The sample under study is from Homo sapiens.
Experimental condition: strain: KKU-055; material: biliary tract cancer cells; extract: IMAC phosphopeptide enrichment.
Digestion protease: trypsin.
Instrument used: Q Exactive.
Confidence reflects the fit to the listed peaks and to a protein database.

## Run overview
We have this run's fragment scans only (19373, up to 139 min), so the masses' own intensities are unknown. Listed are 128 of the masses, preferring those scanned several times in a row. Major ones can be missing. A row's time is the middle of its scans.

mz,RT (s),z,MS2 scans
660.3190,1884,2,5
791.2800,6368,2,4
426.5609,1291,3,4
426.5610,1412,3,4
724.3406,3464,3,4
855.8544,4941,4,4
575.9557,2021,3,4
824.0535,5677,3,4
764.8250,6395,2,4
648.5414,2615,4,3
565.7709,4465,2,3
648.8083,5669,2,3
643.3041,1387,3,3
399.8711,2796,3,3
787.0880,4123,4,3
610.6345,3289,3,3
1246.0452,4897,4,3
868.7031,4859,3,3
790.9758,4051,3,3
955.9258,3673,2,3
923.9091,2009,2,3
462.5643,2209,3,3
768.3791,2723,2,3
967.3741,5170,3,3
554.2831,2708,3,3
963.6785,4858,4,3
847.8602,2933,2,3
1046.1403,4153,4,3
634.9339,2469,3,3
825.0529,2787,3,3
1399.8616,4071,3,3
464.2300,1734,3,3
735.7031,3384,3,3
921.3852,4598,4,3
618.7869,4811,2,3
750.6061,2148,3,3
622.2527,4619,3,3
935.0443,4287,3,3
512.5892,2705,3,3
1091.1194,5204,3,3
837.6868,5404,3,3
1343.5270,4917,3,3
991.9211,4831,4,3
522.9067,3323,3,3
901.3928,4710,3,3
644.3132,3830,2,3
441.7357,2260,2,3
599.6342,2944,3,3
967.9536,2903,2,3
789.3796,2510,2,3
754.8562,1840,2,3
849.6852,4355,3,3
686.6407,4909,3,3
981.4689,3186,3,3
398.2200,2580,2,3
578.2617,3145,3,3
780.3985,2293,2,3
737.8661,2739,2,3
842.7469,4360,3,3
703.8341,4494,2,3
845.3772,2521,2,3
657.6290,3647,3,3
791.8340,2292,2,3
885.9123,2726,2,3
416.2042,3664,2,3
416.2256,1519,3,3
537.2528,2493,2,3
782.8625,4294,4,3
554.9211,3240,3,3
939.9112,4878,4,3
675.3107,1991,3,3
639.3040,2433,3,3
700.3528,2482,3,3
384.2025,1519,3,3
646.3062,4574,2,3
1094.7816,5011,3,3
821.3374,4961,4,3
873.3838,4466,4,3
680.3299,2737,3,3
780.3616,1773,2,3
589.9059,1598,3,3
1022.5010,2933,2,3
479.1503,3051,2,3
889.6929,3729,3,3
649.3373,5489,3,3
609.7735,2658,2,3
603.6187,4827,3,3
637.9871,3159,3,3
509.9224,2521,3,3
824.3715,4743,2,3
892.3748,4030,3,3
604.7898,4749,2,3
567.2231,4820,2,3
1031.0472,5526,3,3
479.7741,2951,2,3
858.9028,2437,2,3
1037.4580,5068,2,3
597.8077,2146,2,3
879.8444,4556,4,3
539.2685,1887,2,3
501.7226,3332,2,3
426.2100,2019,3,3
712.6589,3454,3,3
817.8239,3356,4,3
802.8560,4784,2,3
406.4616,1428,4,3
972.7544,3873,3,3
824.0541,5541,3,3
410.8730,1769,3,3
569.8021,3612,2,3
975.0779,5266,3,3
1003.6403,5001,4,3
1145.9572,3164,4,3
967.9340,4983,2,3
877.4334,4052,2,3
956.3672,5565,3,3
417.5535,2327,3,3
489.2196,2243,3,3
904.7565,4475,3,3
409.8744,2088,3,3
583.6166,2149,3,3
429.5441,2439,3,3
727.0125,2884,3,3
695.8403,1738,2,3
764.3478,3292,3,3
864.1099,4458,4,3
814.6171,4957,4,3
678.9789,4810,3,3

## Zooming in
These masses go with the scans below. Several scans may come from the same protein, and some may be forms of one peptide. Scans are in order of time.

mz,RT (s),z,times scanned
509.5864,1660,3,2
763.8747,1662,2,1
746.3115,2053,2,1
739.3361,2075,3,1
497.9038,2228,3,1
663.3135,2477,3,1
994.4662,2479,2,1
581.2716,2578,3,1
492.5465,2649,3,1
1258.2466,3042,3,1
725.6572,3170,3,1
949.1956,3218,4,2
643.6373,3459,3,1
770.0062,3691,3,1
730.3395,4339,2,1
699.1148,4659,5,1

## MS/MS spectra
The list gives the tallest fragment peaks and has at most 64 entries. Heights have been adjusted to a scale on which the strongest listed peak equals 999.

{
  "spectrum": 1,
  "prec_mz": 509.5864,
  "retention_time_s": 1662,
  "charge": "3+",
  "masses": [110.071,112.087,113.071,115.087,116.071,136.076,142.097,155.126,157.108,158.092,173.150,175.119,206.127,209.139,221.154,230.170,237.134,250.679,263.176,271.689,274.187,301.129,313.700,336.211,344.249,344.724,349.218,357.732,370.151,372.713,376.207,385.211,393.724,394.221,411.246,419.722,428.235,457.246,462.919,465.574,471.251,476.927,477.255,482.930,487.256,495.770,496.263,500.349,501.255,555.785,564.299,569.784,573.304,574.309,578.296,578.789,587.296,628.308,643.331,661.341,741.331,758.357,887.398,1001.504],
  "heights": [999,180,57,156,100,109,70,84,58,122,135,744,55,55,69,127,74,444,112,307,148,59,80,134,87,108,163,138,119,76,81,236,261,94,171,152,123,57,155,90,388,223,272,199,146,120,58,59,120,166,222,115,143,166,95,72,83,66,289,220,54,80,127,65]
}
ID: (+229.16)-RREDS(+79.97)YHVR - near certain, 99%
From: Dual specificity protein kinase CLK2 (CLK2, P49760)
What each peak is: 175.12 (y1) | 274.19 (y2) | 411.25 (y3) | 206.13 (y3^2+) | 574.31 (y4) | 271.69 (b2^2+) | 336.21 (b3^2+) | 393.72 (b4^2+) | 157.11 (y1-H2O) | 158.09 (y1-NH3) | 394.22 (y3-NH3) | 643.33 (y5-H3PO4) | 758.36 (y6-H3PO4) | 887.40 (y7-H3PO4) | 263.18 (b2-NH3^2+) | 385.21 (b4-NH3^2+) | 428.24 (b5-H3PO4^2+) | 578.30 (b7-H3PO4^2+) | 476.93 (p-H3PO4^3+) | 209.14 (int. HV-CO) | 237.13 (int. HV) | 301.13 (int. YH) | 110.07 (imm(H)) | 112.09 (imm(R-NH3)) | 136.08 (imm(Y)) | 230.17 (intact tag)

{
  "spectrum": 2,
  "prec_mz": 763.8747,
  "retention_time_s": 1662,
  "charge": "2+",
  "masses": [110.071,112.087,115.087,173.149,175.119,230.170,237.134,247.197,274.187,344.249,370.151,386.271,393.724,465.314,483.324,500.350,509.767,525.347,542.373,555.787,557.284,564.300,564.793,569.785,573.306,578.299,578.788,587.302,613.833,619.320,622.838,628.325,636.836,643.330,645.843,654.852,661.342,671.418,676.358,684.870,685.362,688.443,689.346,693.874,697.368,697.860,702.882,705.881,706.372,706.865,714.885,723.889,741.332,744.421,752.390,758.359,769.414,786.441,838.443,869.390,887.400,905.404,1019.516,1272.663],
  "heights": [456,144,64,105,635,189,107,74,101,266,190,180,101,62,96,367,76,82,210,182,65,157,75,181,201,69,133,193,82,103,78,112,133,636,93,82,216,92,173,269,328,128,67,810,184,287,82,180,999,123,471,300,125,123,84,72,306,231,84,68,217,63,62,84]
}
The same neutral mass as scan 1, at another charge and at about the same time. The peaks in common include that scan's b4^2+, y1 and y2.
ID: (+229.16)-RREDS(+79.97)YHVR - near certain, 99%
From: Dual specificity protein kinase CLK2 (CLK2, P49760)
What each peak is: 175.12 (y1) | 274.19 (y2) | 386.27 (b1) | 542.37 (b2) | 671.42 (b3) | 786.44 (b4) | 393.72 (b4^2+) | 557.28 (y4-NH3) | 643.33 (y5-H3PO4) | 758.36 (y6-H3PO4) | 887.40 (y7-H3PO4) | 525.35 (b2-NH3) | 769.41 (b4-NH3) | 509.77 (b6-H3PO4^2+) | 578.30 (b7-H3PO4^2+) | 714.89 (p-H3PO4^2+) | 110.07 (imm(H)) | 112.09 (imm(R-NH3)) | 230.17 (intact tag)

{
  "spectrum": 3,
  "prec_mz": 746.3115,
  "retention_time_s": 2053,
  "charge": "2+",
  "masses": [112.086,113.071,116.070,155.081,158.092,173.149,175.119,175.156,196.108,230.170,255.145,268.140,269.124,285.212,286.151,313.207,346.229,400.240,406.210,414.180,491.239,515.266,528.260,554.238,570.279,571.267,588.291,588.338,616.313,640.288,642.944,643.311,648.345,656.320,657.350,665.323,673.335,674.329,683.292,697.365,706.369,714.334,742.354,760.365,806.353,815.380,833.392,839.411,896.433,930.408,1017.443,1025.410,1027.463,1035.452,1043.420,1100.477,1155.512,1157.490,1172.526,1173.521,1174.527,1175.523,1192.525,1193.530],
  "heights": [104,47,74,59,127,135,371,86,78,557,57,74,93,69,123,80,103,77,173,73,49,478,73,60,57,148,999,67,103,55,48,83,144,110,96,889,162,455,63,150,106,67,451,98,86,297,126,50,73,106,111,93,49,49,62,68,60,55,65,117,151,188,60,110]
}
ID: (+229.16)-M(+15.99)SDTGS(+79.97)PGMQR - very likely, 85%; or (+229.16)-M(+15.99)S(+79.97)DTGSPGMQR - long shot, 10%
Positional isomers that this scan does not fully resolve.
From: Kinesin-like protein KIF1B (KIF1B, O60333)
What each peak is (best match): 175.12 (y1) | 491.24 (y4) | 588.29 (y5) | 158.09 (y1-NH3) | 286.15 (y2-NH3) | 571.27 (y5-NH3) | 714.33 (y7-H3PO4) | 815.38 (y8-H3PO4) | 930.41 (y9-H3PO4) | 1017.44 (y10-H3PO4) | 400.24 (b2-CH4SO) | 515.27 (b3-CH4SO) | 616.31 (b4-CH4SO) | 673.34 (b5-CH4SO) | 806.35 (b6-H3PO4) | 414.18 (int. PGMQ) | 112.09 (imm(R-NH3)) | 230.17 (intact tag)

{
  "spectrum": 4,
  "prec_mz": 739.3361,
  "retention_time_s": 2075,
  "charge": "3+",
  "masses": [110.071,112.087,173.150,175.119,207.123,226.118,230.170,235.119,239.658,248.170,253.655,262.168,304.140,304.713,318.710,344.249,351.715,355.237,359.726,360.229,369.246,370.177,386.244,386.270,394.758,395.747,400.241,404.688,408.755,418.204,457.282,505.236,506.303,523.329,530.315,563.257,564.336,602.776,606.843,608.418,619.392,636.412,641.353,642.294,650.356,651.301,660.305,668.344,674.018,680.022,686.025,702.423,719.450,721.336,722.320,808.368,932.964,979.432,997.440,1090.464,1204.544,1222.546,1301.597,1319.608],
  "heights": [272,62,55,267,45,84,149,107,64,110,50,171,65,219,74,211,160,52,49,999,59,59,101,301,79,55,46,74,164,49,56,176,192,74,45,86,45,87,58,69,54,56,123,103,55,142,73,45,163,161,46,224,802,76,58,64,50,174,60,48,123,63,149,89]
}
ID: (+229.16)-RHLT(+79.97)PPQGNS(+79.97)PHSNER - near certain, 99%
From: Protein Shroom3 (SHROOM3, Q8TF72)
What each peak is: 175.12 (y1) | 418.20 (y3) | 505.24 (y4) | 642.29 (y5) | 370.18 (y6^2+) | 386.27 (b1) | 523.33 (b2) | 262.17 (b2^2+) | 636.41 (b3) | 318.71 (b3^2+) | 721.34 (y6-H2O) | 722.32 (y6-NH3) | 808.37 (y7-H3PO4) | 404.69 (y7-H3PO4^2+) | 979.43 (y9-H3PO4) | 1204.54 (y11-H3PO4) | 602.78 (y11-H3PO4^2+) | 1301.60 (y12-H3PO4) | 651.30 (y12-H3PO4^2+) | 506.30 (b2-NH3) | 253.66 (b2-NH3^2+) | 619.39 (b3-NH3) | 719.45 (b4-H3PO4) | 360.23 (b4-H3PO4^2+) | 408.76 (b5-H3PO4^2+) | 457.28 (b6-H3PO4^2+) | 606.84 (b9-H3PO4^2+) | 608.42 (a3) | 207.12 (int. PH-CO) | 226.12 (int. PQ) | 235.12 (int. PH) | 110.07 (imm(H)) | 112.09 (imm(R-NH3)) | 230.17 (intact tag)

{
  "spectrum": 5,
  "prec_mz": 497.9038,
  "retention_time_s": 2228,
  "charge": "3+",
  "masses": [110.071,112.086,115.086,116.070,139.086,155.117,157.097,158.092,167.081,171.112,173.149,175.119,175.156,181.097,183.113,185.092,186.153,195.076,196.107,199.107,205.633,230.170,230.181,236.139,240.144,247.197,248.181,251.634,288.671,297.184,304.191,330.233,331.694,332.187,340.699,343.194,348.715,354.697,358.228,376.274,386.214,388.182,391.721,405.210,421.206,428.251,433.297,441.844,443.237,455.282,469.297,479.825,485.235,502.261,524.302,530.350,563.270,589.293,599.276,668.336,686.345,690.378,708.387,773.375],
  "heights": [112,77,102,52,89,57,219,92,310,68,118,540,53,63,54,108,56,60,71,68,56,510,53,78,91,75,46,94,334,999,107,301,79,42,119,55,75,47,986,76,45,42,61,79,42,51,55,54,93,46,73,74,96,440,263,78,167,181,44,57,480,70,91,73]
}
ID: (+229.16)-QPS(+79.97)PSPSPTER - likely, 80%; or (+229.16)-QPSPS(+79.97)PSPTER - long shot, 5%
Positional isomers that this scan does not fully resolve.
From: Protein PML (PML, P29590)
What each peak is (best match): 175.12 (y1) | 405.21 (y3) | 502.26 (y4) | 251.63 (y4^2+) | 589.29 (y5) | 686.35 (y6) | 773.38 (y7) | 358.23 (b1) | 455.28 (b2) | 158.09 (y1-NH3) | 388.18 (y3-NH3) | 485.24 (y4-NH3) | 668.34 (y6-H2O) | 524.30 (b3-H3PO4) | 708.39 (b5-H3PO4) | 330.23 (a1) | 157.10 (int. PS-CO) | 167.08 (int. PS-H2O) | 171.11 (int. PT-CO) | 181.10 (int. PT-H2O) | 185.09 (int. PS) | 199.11 (int. PT) | 112.09 (imm(R-NH3)) | 230.17 (intact tag)

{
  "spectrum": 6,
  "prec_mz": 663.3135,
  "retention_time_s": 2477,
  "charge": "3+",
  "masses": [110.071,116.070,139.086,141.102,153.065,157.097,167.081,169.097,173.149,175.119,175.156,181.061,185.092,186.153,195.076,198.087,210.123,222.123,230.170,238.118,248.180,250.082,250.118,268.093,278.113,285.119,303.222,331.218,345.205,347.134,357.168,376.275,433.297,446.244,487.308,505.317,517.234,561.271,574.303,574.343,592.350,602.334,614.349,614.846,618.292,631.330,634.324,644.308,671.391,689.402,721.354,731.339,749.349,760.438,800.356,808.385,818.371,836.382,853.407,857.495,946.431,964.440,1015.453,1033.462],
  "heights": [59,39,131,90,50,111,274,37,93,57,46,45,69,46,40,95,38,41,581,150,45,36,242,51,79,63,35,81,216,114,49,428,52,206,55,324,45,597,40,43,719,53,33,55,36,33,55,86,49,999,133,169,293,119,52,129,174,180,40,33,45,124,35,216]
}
ID: (+229.16)-TDDTSSQS(+79.97)PAPSEK(+229.16) - near certain, 99%
From: Ski oncogene (SKI, P12755)
What each peak is: 376.28 (y1) | 505.32 (y2) | 592.35 (y3) | 689.40 (y4) | 345.21 (y4^2+) | 760.44 (y5) | 857.50 (y6) | 331.22 (b1) | 446.24 (b2) | 561.27 (b3) | 749.35 (b5) | 836.38 (b6) | 964.44 (b7) | 487.31 (y2-H2O) | 574.34 (y3-H2O) | 671.39 (y4-H2O) | 644.31 (b4-H2O) | 731.34 (b5-H2O) | 818.37 (b6-H2O) | 946.43 (b7-H2O) | 1033.46 (b8-H3PO4) | 303.22 (a1) | 721.35 (a5) | 808.39 (a6) | 141.10 (int. PA-CO) | 157.10 (int. PS-CO) | 167.08 (int. PS-H2O) | 169.10 (int. PA) | 185.09 (int. PS) | 230.17 (intact tag)

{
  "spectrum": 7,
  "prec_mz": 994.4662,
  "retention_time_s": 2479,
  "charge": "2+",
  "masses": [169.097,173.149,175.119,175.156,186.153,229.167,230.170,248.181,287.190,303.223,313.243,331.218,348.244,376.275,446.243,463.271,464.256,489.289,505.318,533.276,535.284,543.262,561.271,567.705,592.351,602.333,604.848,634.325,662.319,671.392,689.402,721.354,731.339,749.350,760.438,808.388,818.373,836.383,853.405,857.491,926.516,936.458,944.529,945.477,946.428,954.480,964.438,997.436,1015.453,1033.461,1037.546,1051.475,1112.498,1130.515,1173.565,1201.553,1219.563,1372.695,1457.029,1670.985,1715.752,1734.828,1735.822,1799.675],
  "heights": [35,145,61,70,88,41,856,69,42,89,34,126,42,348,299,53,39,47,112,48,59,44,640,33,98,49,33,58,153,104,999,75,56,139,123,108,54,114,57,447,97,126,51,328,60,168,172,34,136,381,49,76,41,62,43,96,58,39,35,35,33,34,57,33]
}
The same neutral mass as scan 6, at another charge and at about the same time. Recurring here: that scan's b6, b7, y1, y2, y3, y4, y5 and y6.
ID: (+229.16)-TDDTSSQS(+79.97)PAPSEK(+229.16) - near certain, 99%
From: Ski oncogene (SKI, P12755)
What each peak is: 376.28 (y1) | 505.32 (y2) | 592.35 (y3) | 689.40 (y4) | 760.44 (y5) | 857.49 (y6) | 331.22 (b1) | 446.24 (b2) | 561.27 (b3) | 662.32 (b4) | 749.35 (b5) | 836.38 (b6) | 964.44 (b7) | 671.39 (y4-H2O) | 926.52 (y7-H3PO4) | 543.26 (b3-H2O) | 731.34 (b5-H2O) | 818.37 (b6-H2O) | 946.43 (b7-H2O) | 1033.46 (b8-H3PO4) | 1130.52 (b9-H3PO4) | 1201.55 (b10-H3PO4) | 303.22 (a1) | 533.28 (a3) | 634.33 (a4) | 721.35 (a5) | 808.39 (a6) | 945.48 (p-H3PO4^2+) | 169.10 (int. PA) | 230.17 (intact tag)

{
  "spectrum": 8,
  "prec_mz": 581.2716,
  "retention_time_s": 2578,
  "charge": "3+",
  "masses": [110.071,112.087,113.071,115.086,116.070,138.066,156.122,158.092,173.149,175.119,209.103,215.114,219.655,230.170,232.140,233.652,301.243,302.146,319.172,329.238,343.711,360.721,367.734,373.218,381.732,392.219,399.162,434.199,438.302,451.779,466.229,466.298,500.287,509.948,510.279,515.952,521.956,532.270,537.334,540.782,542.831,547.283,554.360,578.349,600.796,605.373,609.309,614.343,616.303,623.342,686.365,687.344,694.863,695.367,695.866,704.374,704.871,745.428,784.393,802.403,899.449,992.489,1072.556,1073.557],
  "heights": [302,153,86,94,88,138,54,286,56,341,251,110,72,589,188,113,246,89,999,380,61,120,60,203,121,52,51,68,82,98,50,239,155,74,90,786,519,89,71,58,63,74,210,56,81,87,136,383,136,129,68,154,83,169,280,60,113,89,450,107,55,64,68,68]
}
ID: (+229.16)-VHAS(+79.97)RPAS(+79.97)LDSGR - near certain, 99%
From: Girdin (CCDC88A, Q3V6T2)
What each peak is: 175.12 (y1) | 232.14 (y2) | 319.17 (y3) | 434.20 (y4) | 547.28 (y5) | 329.24 (b1) | 466.30 (b2) | 233.65 (b2^2+) | 537.33 (b3) | 158.09 (y1-NH3) | 215.11 (y2-NH3) | 302.15 (y3-NH3) | 616.30 (y6-H3PO4) | 687.34 (y7-H3PO4) | 784.39 (y8-H3PO4) | 381.73 (b5-H3PO4^2+) | 301.24 (a1) | 438.30 (a2) | 209.10 (int. HA) | 110.07 (imm(H)) | 112.09 (imm(R-NH3)) | 230.17 (intact tag)

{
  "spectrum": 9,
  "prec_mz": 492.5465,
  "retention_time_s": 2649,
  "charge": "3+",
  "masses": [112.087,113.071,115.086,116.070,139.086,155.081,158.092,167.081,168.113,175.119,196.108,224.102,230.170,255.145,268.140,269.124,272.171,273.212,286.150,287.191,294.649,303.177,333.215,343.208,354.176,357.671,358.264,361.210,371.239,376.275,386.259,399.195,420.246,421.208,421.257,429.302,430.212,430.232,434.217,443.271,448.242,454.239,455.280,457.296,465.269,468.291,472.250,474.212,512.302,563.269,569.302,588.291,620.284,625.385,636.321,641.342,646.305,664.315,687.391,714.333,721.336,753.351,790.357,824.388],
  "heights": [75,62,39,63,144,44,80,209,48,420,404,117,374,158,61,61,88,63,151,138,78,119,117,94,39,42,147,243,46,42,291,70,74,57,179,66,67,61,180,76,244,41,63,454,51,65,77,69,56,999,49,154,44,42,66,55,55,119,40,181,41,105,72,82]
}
ID: (+229.16)-MSDTGS(+79.97)PGMQR - near certain, 99%
From: Kinesin-like protein KIF1B (KIF1B, O60333)
What each peak is: 175.12 (y1) | 303.18 (y2) | 434.22 (y3) | 588.29 (y5) | 294.65 (y5^2+) | 361.21 (b1) | 448.24 (b2) | 563.27 (b3) | 664.32 (b4) | 721.34 (b5) | 158.09 (y1-NH3) | 286.15 (y2-NH3) | 474.21 (y4-NH3) | 714.33 (y7-H3PO4) | 357.67 (y7-H3PO4^2+) | 430.23 (b2-H2O) | 646.31 (b4-H2O) | 790.36 (b6-H3PO4) | 333.22 (a1) | 420.25 (a2) | 636.32 (a4) | 155.08 (int. PG) | 112.09 (imm(R-NH3)) | 230.17 (intact tag)

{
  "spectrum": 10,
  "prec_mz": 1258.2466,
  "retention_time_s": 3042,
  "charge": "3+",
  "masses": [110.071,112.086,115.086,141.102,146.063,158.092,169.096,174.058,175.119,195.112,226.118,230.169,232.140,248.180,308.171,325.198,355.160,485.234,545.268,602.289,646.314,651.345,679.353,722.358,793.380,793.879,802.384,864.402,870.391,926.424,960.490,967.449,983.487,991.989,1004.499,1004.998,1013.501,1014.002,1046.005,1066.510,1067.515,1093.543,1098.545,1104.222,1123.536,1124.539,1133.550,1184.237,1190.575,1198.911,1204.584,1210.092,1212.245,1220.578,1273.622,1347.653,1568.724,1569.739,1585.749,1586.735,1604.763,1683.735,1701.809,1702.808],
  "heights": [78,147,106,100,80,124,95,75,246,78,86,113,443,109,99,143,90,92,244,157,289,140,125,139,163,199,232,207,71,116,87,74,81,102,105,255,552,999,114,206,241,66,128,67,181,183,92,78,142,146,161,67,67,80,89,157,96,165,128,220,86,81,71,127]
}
ID: (+42.01)-MEPAPARS(+79.97)PRPQQDPARPQEPTM(+15.99)PPPETPSEGR - very likely, 90%
From: Protein PML (PML, P29590)
What each peak is: 175.12 (y1) | 232.14 (y2) | 545.27 (y5) | 646.31 (y6) | 485.23 (y9^2+) | 1066.51 (y10) | 174.06 (b1) | 1683.74 (b14) | 158.09 (y1-NH3) | 1347.65 (y13-CH4SO) | 1604.76 (y15-CH4SO) | 1701.81 (y16-CH4SO) | 864.40 (b8-H3PO4) | 1585.75 (b14-H3PO4) | 793.38 (b14-H3PO4^2+) | 146.06 (a1) | 325.20 (int. PAR) | 355.16 (int. PQE) | 679.35 (int. PARPQE) | 722.36 (int. PRPQQD) | 112.09 (imm(R-NH3)) | 793.88 (b14-H3PO4^2+ isotope) | 1067.52 (y10 isotope) | 1702.81 (y16-CH4SO isotope)

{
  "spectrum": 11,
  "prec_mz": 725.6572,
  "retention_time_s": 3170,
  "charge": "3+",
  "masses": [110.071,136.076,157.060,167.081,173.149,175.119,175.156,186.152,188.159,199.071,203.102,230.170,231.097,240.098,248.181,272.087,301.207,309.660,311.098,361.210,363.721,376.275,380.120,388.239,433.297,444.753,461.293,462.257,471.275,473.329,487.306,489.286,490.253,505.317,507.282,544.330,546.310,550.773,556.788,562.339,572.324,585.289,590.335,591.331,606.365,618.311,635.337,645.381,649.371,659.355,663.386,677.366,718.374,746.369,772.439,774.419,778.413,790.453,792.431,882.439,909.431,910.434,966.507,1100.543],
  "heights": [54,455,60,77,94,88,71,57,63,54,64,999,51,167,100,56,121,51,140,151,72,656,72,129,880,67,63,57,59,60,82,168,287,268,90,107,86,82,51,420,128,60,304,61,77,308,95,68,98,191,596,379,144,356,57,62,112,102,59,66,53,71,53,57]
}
ID: (+229.16)-ASTTSLS(+79.97)GS(+79.97)DSETEGK(+229.16) - toss-up, 50%; or (+229.16)-ASTTSLS(+79.97)GSDS(+79.97)ETEGK(+229.16) - long shot, 30%; or (+229.16)-ASTTSLSGS(+79.97)DS(+79.97)ETEGK(+229.16) - long shot, 20%
Positional isomers that this scan does not fully resolve.
From: Cap-specific mRNA (nucleoside-2'-O-)-methyltransferase 1 (CMTR1, Q8N1G2)
What each peak is (best match): 376.28 (y1) | 433.30 (y2) | 562.34 (y3) | 663.39 (y4) | 792.43 (y5) | 301.21 (b1) | 388.24 (b2) | 489.29 (b3) | 590.34 (b4) | 677.37 (b5) | 790.45 (b6) | 544.33 (y3-H2O) | 645.38 (y4-H2O) | 774.42 (y5-H2O) | 471.28 (b3-H2O) | 572.32 (b4-H2O) | 659.36 (b5-H2O) | 772.44 (b6-H2O) | 461.29 (a3) | 649.37 (a5) | 203.10 (int. TT) | 231.10 (int. ET) | 230.17 (intact tag)

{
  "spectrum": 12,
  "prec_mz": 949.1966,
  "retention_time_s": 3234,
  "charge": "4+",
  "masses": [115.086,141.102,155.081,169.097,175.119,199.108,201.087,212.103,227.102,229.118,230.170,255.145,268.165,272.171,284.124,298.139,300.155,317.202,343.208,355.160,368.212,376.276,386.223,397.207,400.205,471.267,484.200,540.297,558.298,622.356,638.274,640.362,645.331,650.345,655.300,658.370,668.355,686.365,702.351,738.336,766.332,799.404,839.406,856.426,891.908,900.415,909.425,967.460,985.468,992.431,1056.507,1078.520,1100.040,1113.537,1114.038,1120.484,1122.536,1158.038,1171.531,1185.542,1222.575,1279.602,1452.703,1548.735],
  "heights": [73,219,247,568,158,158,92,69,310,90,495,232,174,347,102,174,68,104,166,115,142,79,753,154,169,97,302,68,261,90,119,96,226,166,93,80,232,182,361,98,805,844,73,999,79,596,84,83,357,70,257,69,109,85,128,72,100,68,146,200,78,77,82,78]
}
ID: (+229.16)-SS(+79.97)PGQPEAGPEGAQERPSQAAPAVEAEGPGSSQAPR - near certain, 98%
From: Alpha-taxilin (TXLNA, P40222)
What each peak is: 175.12 (y1) | 272.17 (y2) | 343.21 (y3) | 471.27 (y4) | 558.30 (y5) | 645.33 (y6) | 702.35 (y7) | 799.40 (y8) | 400.21 (y8^2+) | 856.43 (y9) | 985.47 (y10) | 1056.51 (y11) | 1185.54 (y12) | 1452.70 (y15) | 317.20 (b1) | 484.20 (b2) | 638.27 (b4) | 766.33 (b5) | 992.43 (b7) | 1120.48 (b9) | 1171.53 (b21^2+) | 255.15 (y2-NH3) | 839.41 (y9-NH3) | 967.46 (y10-H2O) | 386.22 (b2-H3PO4) | 540.30 (b4-H3PO4) | 668.36 (b5-H3PO4) | 1122.54 (b21-H3PO4^2+) | 738.34 (a5) | 141.10 (int. AP-CO) | 155.08 (int. PG) | 169.10 (int. AP) | 199.11 (int. PE-CO) | 201.09 (int. EA) | 212.10 (int. GPG) | 227.10 (int. PE) | 229.12 (int. VE) | 268.17 (int. PAV) | 284.12 (int. GPE) | 298.14 (int. PEA) | 300.16 (int. AVE) | 355.16 (int. QPE) | 397.21 (int. PAVE) | 230.17 (intact tag)

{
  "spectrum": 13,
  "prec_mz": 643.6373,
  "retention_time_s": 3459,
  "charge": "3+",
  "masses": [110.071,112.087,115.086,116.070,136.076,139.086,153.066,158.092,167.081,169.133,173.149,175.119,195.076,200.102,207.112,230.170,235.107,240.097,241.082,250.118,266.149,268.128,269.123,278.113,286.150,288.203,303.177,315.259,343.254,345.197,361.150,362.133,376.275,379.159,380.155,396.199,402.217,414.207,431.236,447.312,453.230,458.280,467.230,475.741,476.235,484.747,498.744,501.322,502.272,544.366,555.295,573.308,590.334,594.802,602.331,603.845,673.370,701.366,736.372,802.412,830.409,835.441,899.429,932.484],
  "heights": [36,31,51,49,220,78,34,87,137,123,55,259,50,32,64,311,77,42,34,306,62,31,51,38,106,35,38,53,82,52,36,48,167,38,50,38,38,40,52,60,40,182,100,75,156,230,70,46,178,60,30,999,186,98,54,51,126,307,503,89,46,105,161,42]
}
ID: (+229.16)-LDDQES(+79.97)PVYAAQQR - near certain, 99%
From: Paired amphipathic helix protein Sin3a (SIN3A, Q96ST3)
What each peak is: 175.12 (y1) | 303.18 (y2) | 431.24 (y3) | 502.27 (y4) | 736.37 (y6) | 835.44 (y7) | 343.25 (b1) | 458.28 (b2) | 573.31 (b3) | 701.37 (b4) | 830.41 (b5) | 158.09 (y1-NH3) | 286.15 (y2-NH3) | 414.21 (y3-NH3) | 555.30 (b3-H2O) | 899.43 (b6-H3PO4) | 315.26 (a1) | 673.37 (a4) | 802.41 (a5) | 200.10 (int. AQ) | 207.11 (int. YA-CO) | 235.11 (int. YA) | 112.09 (imm(R-NH3)) | 136.08 (imm(Y)) | 230.17 (intact tag)

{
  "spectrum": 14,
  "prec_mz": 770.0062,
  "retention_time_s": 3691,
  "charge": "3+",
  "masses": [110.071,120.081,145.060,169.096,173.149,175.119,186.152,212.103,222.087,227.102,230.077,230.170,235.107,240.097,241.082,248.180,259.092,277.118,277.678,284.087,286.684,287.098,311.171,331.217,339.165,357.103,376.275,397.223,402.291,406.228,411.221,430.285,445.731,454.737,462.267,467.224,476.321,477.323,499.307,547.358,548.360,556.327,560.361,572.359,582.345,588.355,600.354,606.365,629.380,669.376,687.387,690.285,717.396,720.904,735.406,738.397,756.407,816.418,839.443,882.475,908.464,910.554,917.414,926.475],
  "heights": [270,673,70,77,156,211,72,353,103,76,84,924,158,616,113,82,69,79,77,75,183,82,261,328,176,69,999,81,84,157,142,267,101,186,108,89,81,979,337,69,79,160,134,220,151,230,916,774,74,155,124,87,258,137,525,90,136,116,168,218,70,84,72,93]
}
ID: (+229.16)-TVS(+79.97)TSS(+79.97)TSGNDFEETK(+229.16) - long shot, 30%; or (+229.16)-TVS(+79.97)TSST(+79.97)SGNDFEETK(+229.16) - long shot, 20%; or (+229.16)-TVS(+79.97)TSSTS(+79.97)GNDFEETK(+229.16) - long shot, 20%; or (+229.16)-TVST(+79.97)SS(+79.97)TSGNDFEETK(+229.16) - long shot, 5%; or other - long shot, 25%
Positional isomers that this scan does not fully resolve.
From: Protein Shroom3 (SHROOM3, Q8TF72), if the peptide is right
What each peak is (best match): 376.28 (y1) | 477.32 (y2) | 606.37 (y3) | 735.41 (y4) | 882.48 (y5) | 331.22 (b1) | 430.29 (b2) | 588.36 (y3-H2O) | 717.40 (y4-H2O) | 499.31 (b3-H3PO4) | 600.35 (b4-H3PO4) | 687.39 (b5-H3PO4) | 402.29 (a2) | 145.06 (int. SG) | 230.08 (int. ND) | 241.08 (int. EE-H2O) | 259.09 (int. EE) | 277.12 (int. FE) | 287.10 (int. GND) | 120.08 (imm(F)) | 230.17 (intact tag)

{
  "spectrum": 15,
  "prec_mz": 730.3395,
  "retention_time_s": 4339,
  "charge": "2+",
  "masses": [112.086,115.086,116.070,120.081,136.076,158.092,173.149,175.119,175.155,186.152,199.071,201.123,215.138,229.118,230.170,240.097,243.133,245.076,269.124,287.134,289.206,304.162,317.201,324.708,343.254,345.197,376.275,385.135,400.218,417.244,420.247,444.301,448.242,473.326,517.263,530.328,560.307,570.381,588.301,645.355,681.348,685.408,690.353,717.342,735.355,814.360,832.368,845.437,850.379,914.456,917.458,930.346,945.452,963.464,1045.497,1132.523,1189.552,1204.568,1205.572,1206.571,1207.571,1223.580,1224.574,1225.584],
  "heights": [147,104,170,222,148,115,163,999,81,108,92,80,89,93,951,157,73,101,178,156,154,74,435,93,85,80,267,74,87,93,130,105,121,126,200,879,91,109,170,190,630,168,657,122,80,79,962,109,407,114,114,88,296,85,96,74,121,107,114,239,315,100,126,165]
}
ID: (+229.16)-SMS(+79.97)AEDLLER - near certain, 99%
From: Protein Shroom3 (SHROOM3, Q8TF72)
What each peak is: 175.12 (y1) | 304.16 (y2) | 417.24 (y3) | 530.33 (y4) | 645.36 (y5) | 845.44 (y7) | 317.20 (b1) | 448.24 (b2) | 930.35 (b6) | 158.09 (y1-NH3) | 287.13 (y2-NH3) | 400.22 (y3-NH3) | 914.46 (y8-H3PO4) | 1045.50 (y9-H3PO4) | 517.26 (b3-H3PO4) | 588.30 (b4-H3PO4) | 717.34 (b5-H3PO4) | 832.37 (b6-H3PO4) | 945.45 (b7-H3PO4) | 289.21 (a1) | 420.25 (a2) | 681.35 (p-H3PO4^2+) | 201.12 (int. DL-CO) | 215.14 (int. LE-CO) | 229.12 (int. DL) | 243.13 (int. LE) | 245.08 (int. ED) | 112.09 (imm(R-NH3)) | 230.17 (intact tag)

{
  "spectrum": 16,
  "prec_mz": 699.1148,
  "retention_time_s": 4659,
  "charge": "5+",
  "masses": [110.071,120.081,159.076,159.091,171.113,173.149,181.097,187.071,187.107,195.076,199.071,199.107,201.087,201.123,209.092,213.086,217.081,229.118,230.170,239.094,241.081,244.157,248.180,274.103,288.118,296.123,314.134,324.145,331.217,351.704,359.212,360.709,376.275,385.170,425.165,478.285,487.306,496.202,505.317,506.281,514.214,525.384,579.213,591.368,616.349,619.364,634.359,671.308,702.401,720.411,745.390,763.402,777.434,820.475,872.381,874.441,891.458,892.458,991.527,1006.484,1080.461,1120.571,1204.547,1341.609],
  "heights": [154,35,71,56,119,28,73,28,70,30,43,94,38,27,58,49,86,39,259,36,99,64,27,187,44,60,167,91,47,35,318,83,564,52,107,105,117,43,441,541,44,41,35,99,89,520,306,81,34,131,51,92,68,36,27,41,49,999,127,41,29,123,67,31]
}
ID: no peptide assigned

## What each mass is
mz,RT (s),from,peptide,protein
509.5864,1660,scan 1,(+229.16)-RREDS(+79.97)YHVR,CLK2
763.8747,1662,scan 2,(+229.16)-RREDS(+79.97)YHVR,CLK2
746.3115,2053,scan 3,(+229.16)-M(+15.99)SDTGS(+79.97)PGMQR (site uncertain),KIF1B
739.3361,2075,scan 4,(+229.16)-RHLT(+79.97)PPQGNS(+79.97)PHSNER,SHROOM3
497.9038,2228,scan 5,(+229.16)-QPS(+79.97)PSPSPTER (site uncertain),PML
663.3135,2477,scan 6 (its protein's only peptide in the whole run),(+229.16)-TDDTSSQS(+79.97)PAPSEK(+229.16),SKI (rests on one peptide)
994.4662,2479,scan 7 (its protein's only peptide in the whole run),(+229.16)-TDDTSSQS(+79.97)PAPSEK(+229.16),SKI (rests on one peptide)
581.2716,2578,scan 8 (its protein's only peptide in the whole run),(+229.16)-VHAS(+79.97)RPAS(+79.97)LDSGR,CCDC88A (rests on one peptide)
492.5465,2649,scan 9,(+229.16)-MSDTGS(+79.97)PGMQR,KIF1B
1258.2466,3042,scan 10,(+42.01)-MEPAPARS(+79.97)PRPQQDPARPQEPTM(+15.99)PPPETPSEGR,PML
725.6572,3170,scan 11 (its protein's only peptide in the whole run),(+229.16)-ASTTSLS(+79.97)GS(+79.97)DSETEGK(+229.16) (site uncertain),CMTR1 (rests on one peptide)
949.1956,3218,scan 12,(+229.16)-SS(+79.97)PGQPEAGPEGAQERPSQAAPAVEAEGPGSSQAPR,TXLNA
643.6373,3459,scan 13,(+229.16)-LDDQES(+79.97)PVYAAQQR,SIN3A
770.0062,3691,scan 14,(+229.16)-TVS(+79.97)TSS(+79.97)TSGNDFEETK(+229.16) (only a guess),"SHROOM3, if the peptide is right"
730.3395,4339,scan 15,(+229.16)-SMS(+79.97)AEDLLER,SHROOM3
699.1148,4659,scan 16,unassigned,-

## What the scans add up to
- Scans 4 and 15: 2 peptides of Protein Shroom3 (SHROOM3, Q8TF72). These scans cover residues 573-588 and 1219-1228 of its 1996 residues. Scan 14 may belong here too.
- Scans 5 and 10: 2 peptides of Protein PML (PML, P29590). These scans cover residues 1-44 of its 882 residues.